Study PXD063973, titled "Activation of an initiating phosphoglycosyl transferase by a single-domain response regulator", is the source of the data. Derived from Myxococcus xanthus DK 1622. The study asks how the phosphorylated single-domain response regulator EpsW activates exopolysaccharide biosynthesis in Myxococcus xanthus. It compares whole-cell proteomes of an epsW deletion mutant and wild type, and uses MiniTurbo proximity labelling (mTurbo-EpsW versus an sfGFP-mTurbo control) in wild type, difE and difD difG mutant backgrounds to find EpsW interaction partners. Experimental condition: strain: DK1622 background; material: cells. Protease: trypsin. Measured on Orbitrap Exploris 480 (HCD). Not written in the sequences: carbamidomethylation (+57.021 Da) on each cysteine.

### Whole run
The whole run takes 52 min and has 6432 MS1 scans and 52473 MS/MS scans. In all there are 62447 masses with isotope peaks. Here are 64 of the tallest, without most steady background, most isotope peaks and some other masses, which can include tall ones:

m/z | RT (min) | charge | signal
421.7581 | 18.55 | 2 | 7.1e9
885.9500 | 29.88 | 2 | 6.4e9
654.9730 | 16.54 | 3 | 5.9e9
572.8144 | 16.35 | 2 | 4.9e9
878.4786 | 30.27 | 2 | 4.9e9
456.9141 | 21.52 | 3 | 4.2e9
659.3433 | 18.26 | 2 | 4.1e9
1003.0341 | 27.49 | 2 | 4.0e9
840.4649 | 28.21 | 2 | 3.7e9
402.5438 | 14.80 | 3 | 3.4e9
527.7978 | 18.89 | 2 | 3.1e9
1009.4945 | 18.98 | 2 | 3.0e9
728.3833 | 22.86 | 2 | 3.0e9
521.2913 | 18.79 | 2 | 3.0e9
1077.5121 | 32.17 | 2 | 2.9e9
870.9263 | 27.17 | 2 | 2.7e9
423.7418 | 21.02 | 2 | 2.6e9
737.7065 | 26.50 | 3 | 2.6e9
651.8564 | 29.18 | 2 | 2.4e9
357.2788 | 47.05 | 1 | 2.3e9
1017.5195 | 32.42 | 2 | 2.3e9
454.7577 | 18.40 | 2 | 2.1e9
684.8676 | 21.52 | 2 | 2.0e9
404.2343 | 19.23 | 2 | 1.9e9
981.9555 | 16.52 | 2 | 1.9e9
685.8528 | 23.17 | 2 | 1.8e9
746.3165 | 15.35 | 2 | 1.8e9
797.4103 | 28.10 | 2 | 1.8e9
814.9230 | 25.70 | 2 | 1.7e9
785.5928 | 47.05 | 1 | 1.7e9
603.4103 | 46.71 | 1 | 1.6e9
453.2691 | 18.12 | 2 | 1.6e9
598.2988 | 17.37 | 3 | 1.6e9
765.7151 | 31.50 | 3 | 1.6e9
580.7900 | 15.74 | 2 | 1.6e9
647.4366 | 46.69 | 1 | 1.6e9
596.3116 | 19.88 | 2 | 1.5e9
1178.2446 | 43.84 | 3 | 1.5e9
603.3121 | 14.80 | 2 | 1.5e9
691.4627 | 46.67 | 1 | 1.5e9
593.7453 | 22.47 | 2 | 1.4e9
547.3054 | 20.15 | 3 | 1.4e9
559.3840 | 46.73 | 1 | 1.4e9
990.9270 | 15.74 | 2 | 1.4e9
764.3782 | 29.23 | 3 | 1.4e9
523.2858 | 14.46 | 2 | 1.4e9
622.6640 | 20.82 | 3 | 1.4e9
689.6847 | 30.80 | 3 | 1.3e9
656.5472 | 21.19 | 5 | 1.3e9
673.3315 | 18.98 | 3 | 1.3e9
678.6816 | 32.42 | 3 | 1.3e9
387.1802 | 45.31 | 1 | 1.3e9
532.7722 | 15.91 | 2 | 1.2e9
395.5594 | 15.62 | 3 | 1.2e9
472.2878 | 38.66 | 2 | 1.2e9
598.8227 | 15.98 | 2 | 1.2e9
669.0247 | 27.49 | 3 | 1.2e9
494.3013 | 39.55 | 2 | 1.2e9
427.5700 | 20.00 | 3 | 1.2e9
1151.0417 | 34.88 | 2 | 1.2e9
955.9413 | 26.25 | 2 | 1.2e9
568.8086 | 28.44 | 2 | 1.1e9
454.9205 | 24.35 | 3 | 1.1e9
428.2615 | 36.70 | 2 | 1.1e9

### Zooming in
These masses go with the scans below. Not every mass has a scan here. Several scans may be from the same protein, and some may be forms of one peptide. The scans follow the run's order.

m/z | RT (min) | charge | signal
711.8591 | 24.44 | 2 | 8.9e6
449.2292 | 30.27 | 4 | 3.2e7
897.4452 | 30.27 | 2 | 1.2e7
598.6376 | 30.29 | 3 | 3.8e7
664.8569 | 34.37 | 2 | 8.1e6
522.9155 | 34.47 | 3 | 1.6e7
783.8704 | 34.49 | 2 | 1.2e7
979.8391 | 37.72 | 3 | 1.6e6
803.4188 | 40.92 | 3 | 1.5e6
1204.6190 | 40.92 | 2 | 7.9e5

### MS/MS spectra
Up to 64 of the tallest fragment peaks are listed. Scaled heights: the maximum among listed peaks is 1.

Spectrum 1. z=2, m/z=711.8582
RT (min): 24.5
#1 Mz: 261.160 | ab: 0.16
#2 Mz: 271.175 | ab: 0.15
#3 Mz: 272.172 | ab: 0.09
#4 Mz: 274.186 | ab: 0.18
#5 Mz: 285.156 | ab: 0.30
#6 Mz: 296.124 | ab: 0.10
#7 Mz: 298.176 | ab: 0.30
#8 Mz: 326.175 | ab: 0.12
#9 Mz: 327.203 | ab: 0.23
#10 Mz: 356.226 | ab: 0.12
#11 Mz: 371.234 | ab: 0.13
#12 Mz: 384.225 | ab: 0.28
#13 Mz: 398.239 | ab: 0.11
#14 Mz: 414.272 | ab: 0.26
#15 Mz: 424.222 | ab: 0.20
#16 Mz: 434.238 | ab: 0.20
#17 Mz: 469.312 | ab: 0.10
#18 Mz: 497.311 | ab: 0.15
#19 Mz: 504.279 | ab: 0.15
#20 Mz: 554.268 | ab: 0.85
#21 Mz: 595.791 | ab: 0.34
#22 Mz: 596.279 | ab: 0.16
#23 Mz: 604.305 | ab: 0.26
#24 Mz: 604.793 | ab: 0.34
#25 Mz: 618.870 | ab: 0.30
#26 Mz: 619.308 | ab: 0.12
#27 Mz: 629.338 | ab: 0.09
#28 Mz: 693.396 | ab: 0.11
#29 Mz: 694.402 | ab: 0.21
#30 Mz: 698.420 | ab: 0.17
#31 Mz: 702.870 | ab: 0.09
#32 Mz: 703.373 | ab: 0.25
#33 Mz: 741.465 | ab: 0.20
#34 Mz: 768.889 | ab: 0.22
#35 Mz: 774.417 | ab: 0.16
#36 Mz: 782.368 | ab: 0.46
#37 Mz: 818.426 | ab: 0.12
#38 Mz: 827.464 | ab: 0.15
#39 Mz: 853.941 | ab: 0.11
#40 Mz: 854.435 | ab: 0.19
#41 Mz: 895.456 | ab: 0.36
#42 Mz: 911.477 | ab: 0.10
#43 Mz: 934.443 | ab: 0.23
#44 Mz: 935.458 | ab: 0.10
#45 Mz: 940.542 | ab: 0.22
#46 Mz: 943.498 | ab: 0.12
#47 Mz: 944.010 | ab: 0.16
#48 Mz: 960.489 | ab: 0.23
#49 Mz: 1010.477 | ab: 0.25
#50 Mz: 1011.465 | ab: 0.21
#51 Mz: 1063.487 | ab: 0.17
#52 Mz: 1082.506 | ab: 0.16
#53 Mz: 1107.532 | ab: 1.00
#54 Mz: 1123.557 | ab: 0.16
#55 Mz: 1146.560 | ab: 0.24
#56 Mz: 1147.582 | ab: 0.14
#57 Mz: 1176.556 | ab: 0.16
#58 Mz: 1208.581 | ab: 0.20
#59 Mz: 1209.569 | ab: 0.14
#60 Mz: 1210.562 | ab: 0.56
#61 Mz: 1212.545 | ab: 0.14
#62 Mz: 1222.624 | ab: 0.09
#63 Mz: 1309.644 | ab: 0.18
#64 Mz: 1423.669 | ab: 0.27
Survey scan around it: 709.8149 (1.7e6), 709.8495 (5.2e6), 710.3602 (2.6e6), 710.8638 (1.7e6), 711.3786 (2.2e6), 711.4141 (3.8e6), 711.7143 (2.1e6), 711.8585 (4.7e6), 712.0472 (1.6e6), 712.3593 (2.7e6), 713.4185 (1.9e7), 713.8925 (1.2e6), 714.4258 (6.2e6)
Top hit: VFLECAVGSADVR
Confidence: probable
Peak labels:
604.31 y_6
703.37 y_7
934.44 y_9
274.19 y_2
1063.49 y_10
774.42 y_8
1176.56 y_11
Probably co-isolated: LVGGVAVINVGAATETEM(ox)KEK/3 at m/z 711.38, with b_4 327.20, b_6 497.31, y_8 1011.47, y_9 1082.51, y_11 1210.56, y_13 1423.67

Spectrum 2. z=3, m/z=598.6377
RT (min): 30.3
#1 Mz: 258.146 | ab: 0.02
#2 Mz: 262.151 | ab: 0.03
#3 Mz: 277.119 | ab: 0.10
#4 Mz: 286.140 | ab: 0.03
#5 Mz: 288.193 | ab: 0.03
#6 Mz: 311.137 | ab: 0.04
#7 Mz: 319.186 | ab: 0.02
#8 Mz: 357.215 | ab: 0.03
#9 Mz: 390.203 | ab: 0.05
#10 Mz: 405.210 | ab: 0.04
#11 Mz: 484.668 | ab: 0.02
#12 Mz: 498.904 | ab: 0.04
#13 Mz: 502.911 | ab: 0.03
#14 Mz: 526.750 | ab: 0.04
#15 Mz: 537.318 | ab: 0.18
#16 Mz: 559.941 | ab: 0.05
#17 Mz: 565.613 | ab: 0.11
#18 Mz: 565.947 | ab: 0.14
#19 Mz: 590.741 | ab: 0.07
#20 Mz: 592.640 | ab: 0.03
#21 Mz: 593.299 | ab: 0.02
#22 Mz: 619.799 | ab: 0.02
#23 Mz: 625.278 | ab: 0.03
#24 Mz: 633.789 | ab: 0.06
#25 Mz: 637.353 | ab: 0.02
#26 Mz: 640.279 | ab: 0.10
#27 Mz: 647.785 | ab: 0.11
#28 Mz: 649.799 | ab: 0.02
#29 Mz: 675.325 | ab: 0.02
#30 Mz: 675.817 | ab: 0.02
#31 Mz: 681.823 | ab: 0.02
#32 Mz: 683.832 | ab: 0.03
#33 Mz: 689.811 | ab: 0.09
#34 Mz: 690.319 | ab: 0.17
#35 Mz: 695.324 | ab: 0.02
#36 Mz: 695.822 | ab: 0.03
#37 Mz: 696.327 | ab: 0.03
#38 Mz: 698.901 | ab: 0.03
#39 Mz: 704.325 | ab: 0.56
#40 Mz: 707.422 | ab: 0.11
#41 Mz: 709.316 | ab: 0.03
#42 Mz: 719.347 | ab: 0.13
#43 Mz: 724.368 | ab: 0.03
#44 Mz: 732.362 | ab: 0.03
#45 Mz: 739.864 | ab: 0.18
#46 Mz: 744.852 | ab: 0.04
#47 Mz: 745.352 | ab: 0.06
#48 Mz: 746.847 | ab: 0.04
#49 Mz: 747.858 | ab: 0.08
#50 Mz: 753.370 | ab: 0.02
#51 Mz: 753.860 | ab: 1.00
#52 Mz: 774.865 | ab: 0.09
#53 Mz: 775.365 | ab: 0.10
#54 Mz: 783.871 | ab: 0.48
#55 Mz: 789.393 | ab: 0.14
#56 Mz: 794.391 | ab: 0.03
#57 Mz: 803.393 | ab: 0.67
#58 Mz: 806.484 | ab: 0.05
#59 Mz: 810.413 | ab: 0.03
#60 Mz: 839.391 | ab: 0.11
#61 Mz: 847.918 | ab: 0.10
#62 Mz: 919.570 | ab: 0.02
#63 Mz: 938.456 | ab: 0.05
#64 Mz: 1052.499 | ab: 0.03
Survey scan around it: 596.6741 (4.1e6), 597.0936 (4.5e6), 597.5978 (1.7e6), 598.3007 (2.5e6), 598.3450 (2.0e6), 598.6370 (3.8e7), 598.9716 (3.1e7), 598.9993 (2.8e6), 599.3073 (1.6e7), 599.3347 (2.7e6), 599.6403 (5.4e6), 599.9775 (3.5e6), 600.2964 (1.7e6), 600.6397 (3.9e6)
Top hit: VKEAQSVNEGDVLVVLG and a calcium ion in place of two protons (+37.947 Da), position not fixed by the fragments
Confidence: probable
Peak labels:
753.86 b_14++
803.39 b_15++
704.33 b_13++
565.95 y_16+++ isotope
647.79 b_12++
565.61 y_16+++
847.92 y_16++
745.35 b_14-NH3++
938.46 y_9
744.85 b_14-H2O++
696.33 b_13-NH3++ isotope
288.19 y_3
357.22 b_3
794.39 b_15-H2O++
695.82 b_13-NH3++
1052.50 y_10
592.64 parent-H2O+++
695.32 b_13-H2O++
258.15 int KE

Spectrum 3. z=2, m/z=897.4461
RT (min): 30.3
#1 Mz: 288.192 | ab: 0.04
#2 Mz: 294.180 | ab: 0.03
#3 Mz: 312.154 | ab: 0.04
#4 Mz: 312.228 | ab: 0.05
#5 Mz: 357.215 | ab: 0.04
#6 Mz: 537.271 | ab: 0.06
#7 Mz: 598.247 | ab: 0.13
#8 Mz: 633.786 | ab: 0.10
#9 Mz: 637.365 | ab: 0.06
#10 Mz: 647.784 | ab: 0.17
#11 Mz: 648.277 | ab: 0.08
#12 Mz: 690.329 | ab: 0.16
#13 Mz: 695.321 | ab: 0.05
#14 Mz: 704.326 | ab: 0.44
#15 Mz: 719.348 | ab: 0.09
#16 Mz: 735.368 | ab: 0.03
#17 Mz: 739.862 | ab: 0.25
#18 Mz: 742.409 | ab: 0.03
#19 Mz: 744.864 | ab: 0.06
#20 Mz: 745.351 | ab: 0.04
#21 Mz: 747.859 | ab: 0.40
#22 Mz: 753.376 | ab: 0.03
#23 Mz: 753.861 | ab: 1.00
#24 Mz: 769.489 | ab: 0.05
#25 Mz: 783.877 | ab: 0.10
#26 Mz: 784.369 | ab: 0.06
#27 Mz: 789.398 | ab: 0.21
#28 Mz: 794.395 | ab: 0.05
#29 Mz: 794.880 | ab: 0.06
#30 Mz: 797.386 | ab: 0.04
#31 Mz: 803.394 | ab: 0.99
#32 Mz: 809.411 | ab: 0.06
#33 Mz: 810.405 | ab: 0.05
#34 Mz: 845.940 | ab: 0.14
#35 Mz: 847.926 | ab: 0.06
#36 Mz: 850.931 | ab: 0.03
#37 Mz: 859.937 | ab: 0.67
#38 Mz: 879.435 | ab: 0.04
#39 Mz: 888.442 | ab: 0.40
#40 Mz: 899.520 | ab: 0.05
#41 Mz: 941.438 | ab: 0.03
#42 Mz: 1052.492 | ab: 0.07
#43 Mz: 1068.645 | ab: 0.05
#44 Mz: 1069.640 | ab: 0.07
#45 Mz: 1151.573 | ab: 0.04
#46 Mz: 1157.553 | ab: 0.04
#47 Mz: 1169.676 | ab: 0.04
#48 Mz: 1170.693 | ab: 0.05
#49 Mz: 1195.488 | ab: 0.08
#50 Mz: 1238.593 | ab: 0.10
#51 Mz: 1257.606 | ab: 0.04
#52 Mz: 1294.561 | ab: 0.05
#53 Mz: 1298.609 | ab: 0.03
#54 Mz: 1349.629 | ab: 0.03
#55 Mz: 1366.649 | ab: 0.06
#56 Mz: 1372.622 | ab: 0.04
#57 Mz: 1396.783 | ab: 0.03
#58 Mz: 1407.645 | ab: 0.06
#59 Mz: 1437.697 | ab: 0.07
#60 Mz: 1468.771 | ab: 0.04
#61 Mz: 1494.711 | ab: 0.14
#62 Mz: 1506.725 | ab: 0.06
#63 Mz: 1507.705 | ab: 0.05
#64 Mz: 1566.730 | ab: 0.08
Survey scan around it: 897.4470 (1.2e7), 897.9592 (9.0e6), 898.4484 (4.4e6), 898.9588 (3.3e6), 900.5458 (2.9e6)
The same neutral mass as scan 2, in a different charge state and at about the same time. The peaks in common include scan 2's b_3, b_12++, b_13++, b_14++, b_15++, y_3, y_10 and y_16++.
Top hit: VKEAQSVNEGDVLVVLG + a calcium ion in place of two protons (+37.947 Da) (site open)
Confidence: probable
Peak labels:
753.86 b_14++
803.39 b_15++
859.94 b_16++
704.33 b_13++
888.44 parent-H2O++
647.78 b_12++
598.25 b_11++
1238.59 y_12
1566.73 y_15
1195.49 b_11
1052.49 y_10
1437.70 y_14
1407.65 b_13
744.86 b_14-H2O++
809.41 y_8
1366.65 y_13
847.93 y_16++
1506.73 b_14
794.88 b_15-NH3++
1294.56 b_12
312.23 int VLV
695.32 b_13-H2O++
794.40 b_15-H2O++
288.19 y_3
745.35 b_14-NH3++
1151.57 y_11
357.22 b_3
850.93 b_16-H2O++
1349.63 y_13-NH3
742.41 b_7

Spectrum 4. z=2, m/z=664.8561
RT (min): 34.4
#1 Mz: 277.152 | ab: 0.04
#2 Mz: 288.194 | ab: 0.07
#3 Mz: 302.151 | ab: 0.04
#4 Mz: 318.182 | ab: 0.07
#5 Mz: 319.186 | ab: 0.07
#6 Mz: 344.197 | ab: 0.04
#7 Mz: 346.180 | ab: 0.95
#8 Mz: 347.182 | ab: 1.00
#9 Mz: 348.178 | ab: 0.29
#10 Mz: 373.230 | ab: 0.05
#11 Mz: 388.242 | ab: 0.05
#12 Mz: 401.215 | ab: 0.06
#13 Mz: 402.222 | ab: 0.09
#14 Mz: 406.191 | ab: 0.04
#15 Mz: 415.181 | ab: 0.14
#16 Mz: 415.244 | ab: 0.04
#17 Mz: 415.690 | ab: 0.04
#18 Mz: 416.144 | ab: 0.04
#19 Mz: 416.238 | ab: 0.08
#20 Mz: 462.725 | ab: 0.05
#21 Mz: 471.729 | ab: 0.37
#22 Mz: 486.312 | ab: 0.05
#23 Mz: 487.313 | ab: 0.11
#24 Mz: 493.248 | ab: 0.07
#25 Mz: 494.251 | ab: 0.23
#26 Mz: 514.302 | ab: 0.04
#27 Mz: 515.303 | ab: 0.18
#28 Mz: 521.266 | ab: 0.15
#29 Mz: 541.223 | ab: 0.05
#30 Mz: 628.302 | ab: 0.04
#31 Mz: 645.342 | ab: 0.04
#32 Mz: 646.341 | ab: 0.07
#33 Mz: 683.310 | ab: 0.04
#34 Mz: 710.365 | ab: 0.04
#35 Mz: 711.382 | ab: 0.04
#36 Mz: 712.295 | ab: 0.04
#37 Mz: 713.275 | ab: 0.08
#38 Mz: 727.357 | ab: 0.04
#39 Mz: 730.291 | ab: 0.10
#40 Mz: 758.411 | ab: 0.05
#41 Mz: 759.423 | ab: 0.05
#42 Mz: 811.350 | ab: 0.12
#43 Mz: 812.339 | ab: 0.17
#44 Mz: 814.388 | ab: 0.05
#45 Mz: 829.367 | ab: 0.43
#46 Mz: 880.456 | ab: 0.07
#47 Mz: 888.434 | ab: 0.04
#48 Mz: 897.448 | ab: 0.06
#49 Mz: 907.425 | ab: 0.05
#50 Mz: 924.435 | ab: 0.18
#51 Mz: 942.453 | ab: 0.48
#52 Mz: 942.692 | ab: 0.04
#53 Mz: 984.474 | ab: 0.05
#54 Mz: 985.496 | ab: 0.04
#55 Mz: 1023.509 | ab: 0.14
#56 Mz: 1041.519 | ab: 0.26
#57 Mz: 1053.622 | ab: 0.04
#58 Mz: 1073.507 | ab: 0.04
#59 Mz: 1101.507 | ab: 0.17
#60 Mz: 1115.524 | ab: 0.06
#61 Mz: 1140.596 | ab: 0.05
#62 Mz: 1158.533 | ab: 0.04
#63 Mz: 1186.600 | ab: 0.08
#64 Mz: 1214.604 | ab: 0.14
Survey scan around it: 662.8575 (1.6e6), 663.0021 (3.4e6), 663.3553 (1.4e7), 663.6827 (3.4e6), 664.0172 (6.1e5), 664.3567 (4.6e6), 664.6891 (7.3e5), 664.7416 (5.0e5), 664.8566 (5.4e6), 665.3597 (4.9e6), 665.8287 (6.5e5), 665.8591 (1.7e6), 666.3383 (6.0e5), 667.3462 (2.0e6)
Relative to scan 3, the neutral mass is about 465.18 Da lighter. Shared peaks include that scan's y_3. Shifted by that mass: scan 3's b_11 to 730.29 (b_7 here), b_12 to 829.37 (b_8 here), b_13 to 942.45 (b_9 here).
Top hit: QSVNEGDVLVVLG
Confidence: probable
Peak labels:
942.45 b_9
829.37 b_8
1041.52 b_10
924.44 b_9-H2O
812.34 b_8-NH3
1023.51 b_10-H2O
811.35 b_8-H2O
730.29 b_7
713.28 b_7-NH3
288.19 y_3
541.22 b_5-NH3
1140.60 b_11
712.30 b_7-H2O
416.14 int NEGD

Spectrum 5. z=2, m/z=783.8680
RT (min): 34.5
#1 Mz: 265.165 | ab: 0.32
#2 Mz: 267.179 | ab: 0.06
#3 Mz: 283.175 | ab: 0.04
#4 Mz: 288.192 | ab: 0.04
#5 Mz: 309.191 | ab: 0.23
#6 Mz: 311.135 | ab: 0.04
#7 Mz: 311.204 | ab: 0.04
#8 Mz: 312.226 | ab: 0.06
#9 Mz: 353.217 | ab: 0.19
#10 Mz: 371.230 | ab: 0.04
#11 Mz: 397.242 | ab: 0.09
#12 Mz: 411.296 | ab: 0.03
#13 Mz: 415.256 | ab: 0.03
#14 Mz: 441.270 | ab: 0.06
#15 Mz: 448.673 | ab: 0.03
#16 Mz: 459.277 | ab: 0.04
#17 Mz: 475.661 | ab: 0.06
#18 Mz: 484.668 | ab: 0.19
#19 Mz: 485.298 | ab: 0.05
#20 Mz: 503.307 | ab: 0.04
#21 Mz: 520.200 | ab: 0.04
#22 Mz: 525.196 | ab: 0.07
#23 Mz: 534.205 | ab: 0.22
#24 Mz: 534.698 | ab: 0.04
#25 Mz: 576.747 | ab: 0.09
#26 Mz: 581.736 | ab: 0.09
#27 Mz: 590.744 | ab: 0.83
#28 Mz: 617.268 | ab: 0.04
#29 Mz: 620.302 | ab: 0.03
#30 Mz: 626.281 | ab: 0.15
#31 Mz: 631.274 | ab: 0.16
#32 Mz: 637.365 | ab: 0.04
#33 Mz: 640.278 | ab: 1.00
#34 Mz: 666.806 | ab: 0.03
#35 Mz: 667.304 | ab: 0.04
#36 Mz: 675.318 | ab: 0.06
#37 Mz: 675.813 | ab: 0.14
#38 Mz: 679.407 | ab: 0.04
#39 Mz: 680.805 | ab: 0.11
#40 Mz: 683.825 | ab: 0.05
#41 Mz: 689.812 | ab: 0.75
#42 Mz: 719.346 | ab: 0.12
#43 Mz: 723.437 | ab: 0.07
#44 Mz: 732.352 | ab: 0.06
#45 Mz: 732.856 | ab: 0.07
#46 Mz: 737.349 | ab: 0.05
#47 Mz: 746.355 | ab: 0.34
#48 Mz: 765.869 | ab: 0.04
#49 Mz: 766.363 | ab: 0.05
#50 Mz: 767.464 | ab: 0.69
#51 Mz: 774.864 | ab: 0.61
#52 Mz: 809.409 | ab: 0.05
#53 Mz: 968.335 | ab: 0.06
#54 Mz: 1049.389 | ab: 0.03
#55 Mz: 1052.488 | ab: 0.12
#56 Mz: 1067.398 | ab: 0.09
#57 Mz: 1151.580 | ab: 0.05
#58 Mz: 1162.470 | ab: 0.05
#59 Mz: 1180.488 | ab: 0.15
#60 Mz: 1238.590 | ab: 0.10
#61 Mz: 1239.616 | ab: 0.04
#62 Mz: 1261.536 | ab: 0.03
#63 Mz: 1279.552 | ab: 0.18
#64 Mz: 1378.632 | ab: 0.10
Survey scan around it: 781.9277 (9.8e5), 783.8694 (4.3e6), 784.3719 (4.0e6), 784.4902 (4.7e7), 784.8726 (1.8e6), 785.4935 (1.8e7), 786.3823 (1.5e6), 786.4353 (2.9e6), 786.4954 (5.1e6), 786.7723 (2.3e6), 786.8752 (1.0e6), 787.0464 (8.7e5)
Relative to scan 3, this peptide measures about 227.16 Da lighter. Shared peaks include scan 3's y_3, y_8, y_10, y_11 and y_12. Moved by the same mass: scan 3's b_11 to 968.34 (b_9 here), b_12 to 1067.40 (b_10 here), b_13 to 1180.49 (b_11 here), b_14 to 1279.55 (b_12 here).
Top hit: EAQSVNEGDVLVVLG, carrying a calcium ion in place of two protons (+37.947 Da) at an undetermined site
Confidence: probable
Peak labels:
774.86 parent-H2O++
1279.55 b_12
1180.49 b_11
1052.49 y_10
1378.63 b_13
1238.59 y_12
1067.40 b_10
968.34 b_9
809.41 y_8
1162.47 b_11-H2O
1151.58 y_11
311.14 b_3-H2O
288.19 y_3
1261.54 b_12-H2O
1049.39 b_10-H2O

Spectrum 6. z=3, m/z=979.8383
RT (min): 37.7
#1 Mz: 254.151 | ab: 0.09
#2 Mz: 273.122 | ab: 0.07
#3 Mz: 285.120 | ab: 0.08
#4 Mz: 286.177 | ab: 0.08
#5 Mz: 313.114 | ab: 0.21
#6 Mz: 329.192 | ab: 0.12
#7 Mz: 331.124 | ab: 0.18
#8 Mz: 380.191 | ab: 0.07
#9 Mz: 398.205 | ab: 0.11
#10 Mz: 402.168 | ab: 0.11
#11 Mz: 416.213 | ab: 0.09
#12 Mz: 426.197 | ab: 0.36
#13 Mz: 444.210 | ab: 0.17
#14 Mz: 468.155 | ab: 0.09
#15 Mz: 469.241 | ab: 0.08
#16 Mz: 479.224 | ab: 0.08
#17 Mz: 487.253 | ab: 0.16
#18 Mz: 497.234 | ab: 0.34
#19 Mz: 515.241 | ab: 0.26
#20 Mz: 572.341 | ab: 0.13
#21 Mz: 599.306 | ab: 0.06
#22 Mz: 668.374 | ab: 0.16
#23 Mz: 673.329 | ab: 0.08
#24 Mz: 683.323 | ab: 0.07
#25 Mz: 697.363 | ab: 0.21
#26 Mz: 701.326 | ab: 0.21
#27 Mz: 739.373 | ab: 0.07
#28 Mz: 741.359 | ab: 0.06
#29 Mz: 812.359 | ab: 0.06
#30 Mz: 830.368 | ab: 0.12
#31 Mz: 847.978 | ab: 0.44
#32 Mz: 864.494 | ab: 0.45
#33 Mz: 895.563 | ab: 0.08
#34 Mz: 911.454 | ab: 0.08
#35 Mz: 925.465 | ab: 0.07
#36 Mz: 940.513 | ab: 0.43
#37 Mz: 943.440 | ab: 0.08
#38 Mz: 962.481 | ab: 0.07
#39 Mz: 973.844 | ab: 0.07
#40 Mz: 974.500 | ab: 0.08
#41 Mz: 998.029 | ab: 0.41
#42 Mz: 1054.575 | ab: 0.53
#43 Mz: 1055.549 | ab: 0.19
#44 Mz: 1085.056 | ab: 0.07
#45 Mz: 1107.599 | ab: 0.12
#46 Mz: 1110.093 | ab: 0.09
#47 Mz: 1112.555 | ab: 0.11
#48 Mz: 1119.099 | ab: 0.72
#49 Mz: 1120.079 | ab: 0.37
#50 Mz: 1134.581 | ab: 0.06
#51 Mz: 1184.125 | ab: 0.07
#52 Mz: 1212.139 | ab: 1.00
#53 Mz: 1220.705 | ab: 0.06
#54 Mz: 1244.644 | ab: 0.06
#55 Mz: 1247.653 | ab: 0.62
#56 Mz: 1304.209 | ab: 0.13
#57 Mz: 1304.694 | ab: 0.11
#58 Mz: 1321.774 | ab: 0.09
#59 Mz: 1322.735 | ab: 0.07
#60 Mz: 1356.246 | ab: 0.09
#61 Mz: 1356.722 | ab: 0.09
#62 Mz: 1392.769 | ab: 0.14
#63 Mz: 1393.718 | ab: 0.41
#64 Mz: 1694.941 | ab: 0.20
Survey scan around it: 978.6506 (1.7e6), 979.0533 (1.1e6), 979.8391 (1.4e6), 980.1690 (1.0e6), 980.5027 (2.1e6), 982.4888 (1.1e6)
Top hit: N(deam)GGTLAWELDGQPYLTLKDPVPLEGPR
Confidence: secure
Peak labels:
1212.14 y_21++
1119.10 y_20++
1247.65 y_22++
1054.58 y_19++
864.49 y_8
847.98 y_15++
940.51 y_17++
998.03 y_18++
426.20 b_5-H2O
497.23 b_6-H2O
515.24 b_6
701.33 b_7
313.11 b_4-H2O
1694.94 y_15
331.12 b_4
444.21 b_5
668.37 y_6
487.25 a_6
1304.21 y_23++
830.37 b_8
1107.60 y_10
329.19 y_3
416.21 a_5
1110.09 y_20-H2O++
286.18 int TLA
943.44 b_9
673.33 a_7
683.32 b_7-H2O
962.48 y_9-NH3
973.84 parent-H2O+++
1220.71 y_11
812.36 b_8-H2O

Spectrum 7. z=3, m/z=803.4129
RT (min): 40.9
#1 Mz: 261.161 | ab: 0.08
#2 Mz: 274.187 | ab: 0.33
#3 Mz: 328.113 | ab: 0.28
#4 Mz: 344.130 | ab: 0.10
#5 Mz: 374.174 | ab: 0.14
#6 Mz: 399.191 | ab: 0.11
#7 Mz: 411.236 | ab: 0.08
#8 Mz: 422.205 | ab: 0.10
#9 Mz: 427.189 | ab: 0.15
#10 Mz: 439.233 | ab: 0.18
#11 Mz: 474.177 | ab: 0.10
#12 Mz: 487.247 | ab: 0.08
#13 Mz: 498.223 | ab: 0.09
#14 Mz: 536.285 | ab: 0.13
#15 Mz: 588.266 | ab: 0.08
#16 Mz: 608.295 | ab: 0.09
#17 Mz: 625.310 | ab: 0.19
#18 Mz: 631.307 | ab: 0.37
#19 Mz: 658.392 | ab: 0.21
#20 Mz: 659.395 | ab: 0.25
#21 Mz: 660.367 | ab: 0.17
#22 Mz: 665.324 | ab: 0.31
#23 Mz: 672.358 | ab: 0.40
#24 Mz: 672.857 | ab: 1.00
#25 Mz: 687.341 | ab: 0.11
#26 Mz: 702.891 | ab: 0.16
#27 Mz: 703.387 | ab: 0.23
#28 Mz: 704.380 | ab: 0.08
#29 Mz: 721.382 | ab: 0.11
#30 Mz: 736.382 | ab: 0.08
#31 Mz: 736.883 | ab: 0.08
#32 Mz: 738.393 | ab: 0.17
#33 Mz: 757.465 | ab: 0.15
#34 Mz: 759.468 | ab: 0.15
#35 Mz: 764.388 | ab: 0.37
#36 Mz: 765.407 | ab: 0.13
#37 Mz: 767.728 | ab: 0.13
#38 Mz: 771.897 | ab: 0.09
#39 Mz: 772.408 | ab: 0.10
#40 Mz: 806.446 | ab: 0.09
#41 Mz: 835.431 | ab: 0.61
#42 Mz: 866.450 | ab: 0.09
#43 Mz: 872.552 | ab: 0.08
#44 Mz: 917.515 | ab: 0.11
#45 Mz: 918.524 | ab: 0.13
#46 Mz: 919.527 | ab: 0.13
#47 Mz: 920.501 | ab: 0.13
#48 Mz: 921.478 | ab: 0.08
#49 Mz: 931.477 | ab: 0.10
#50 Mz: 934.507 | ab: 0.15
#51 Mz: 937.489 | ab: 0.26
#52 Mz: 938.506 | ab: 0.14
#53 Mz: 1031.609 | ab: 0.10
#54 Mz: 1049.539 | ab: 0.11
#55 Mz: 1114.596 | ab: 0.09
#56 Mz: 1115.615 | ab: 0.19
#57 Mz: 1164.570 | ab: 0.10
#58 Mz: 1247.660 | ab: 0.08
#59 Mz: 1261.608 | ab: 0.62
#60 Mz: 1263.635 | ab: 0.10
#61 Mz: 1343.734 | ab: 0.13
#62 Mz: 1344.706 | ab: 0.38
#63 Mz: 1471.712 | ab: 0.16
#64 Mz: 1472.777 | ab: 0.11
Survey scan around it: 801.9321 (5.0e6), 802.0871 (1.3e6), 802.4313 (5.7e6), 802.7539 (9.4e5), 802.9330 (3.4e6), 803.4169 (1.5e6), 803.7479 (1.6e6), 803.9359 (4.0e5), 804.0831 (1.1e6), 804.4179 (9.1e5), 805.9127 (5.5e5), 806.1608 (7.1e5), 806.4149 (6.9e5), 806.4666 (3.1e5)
Top hit: NNPLWLQAPLPDDVAVEFDVR
Confidence: secure
Peak labels:
1261.61 y_11
835.43 y_7
764.39 y_6
631.31 y_11++
274.19 y_2
665.32 y_5
328.11 int PDD
937.49 b_8
625.31 b_5
439.23 b_4
738.39 b_6
934.51 y_8
536.29 y_4
1049.54 y_9
422.21 b_4-NH3
1164.57 y_10
771.90 y_14++
498.22 int PDDVA
866.45 b_7
608.30 b_5-NH3
411.24 a_4
736.88 y_13++ isotope
736.38 y_13++

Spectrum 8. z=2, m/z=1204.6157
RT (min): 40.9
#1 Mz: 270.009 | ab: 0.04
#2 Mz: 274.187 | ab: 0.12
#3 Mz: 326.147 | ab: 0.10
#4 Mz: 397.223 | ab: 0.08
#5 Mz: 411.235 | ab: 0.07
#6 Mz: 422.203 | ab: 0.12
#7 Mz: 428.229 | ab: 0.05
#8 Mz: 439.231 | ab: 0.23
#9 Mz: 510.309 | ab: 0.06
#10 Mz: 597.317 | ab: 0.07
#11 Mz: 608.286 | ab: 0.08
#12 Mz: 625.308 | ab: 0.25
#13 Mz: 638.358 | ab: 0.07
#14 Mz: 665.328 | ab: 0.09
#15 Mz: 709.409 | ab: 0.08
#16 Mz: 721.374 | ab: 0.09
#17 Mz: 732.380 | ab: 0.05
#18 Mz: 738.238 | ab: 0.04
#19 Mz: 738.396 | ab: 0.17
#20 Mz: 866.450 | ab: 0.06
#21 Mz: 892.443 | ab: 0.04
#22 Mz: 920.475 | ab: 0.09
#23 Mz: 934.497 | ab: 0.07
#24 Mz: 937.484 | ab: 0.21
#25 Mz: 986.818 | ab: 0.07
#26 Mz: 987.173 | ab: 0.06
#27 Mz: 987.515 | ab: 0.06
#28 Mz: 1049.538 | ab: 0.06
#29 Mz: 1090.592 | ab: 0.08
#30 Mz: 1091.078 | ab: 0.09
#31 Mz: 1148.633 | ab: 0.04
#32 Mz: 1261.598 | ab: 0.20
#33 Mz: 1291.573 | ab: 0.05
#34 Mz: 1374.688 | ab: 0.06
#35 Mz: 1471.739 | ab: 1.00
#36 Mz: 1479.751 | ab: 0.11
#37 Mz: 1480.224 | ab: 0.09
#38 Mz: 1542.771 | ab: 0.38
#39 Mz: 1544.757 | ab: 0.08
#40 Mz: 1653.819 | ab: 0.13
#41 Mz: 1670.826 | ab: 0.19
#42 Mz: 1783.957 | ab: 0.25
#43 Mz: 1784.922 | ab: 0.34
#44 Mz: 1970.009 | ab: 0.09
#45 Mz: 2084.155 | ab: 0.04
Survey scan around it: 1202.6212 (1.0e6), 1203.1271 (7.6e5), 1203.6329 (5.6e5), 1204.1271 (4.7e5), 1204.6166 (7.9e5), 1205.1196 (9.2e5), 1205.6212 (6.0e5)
The same neutral mass as scan 7, in a different charge state and at about the same time. The peaks in common include that scan's b_6, b_7, b_8, y_2, y_5, y_8, y_9 and y_11.
Top hit: NNPLWLQAPLPDDVAVEFDVR
Confidence: secure
Peak labels:
1471.74 y_13
1542.77 y_14
625.31 b_5
1783.96 y_16
439.23 b_4
937.48 b_8
1261.60 y_11
1670.83 y_15
738.40 b_6
1653.82 y_15-NH3
274.19 y_2
422.20 b_4-NH3
326.15 b_3
665.33 y_5
920.48 b_8-NH3
1970.01 y_17
721.37 b_6-NH3
397.22 int PLW
608.29 b_5-NH3
1090.59 y_19++
934.50 y_8
597.32 a_5
411.24 a_4
1374.69 y_12
866.45 b_7
510.31 int PLWL
1049.54 y_9
428.23 int WLQ

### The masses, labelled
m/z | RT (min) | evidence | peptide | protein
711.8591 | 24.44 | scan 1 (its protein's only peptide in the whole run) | VFLECAVGSADVR | Tim44-like domain-containing protein (Q1D5Y5) (rests on one peptide)
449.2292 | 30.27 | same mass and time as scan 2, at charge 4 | VKEAQSVNEGDVLVVLG + a calcium ion in place of two protons (+37.947 Da) (site open) | Biotin/lipoic acid binding domain protein (Q1D0U0)
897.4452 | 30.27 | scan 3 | VKEAQSVNEGDVLVVLG and a calcium ion in place of two protons (+37.947 Da), position not fixed by the fragments | Biotin/lipoic acid binding domain protein (Q1D0U0)
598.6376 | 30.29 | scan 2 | VKEAQSVNEGDVLVVLG plus a calcium ion in place of two protons (+37.947 Da), site not determined | Biotin/lipoic acid binding domain protein (Q1D0U0)
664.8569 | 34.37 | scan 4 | QSVNEGDVLVVLG | Biotin/lipoic acid binding domain protein (Q1D0U0)
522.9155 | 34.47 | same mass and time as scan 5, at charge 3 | EAQSVNEGDVLVVLG with a calcium ion in place of two protons (+37.947 Da) (unlocalised) | Biotin/lipoic acid binding domain protein (Q1D0U0)
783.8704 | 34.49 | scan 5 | EAQSVNEGDVLVVLG, carrying a calcium ion in place of two protons (+37.947 Da) at an undetermined site | Biotin/lipoic acid binding domain protein (Q1D0U0)
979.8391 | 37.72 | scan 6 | N(deam)GGTLAWELDGQPYLTLKDPVPLEGPR | Farnesoic acid O-methyl transferase domain-containing protein (Q1D019)
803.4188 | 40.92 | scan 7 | NNPLWLQAPLPDDVAVEFDVR | Farnesoic acid O-methyl transferase domain-containing protein (Q1D019)
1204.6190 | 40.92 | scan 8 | NNPLWLQAPLPDDVAVEFDVR | Farnesoic acid O-methyl transferase domain-containing protein (Q1D019)

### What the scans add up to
- Scans 2, 3, 4 and 5: 3 peptides of Biotin/lipoic acid binding domain protein (MXAN_5594, Q1D0U0). These scans cover residues 54-70 of its 70 residues.
- Scans 6, 7 and 8: 2 peptides of Farnesoic acid O-methyl transferase domain-containing protein (MXAN_5867, Q1D019). These scans cover residues 108-128 and 427-453 of its 478 residues.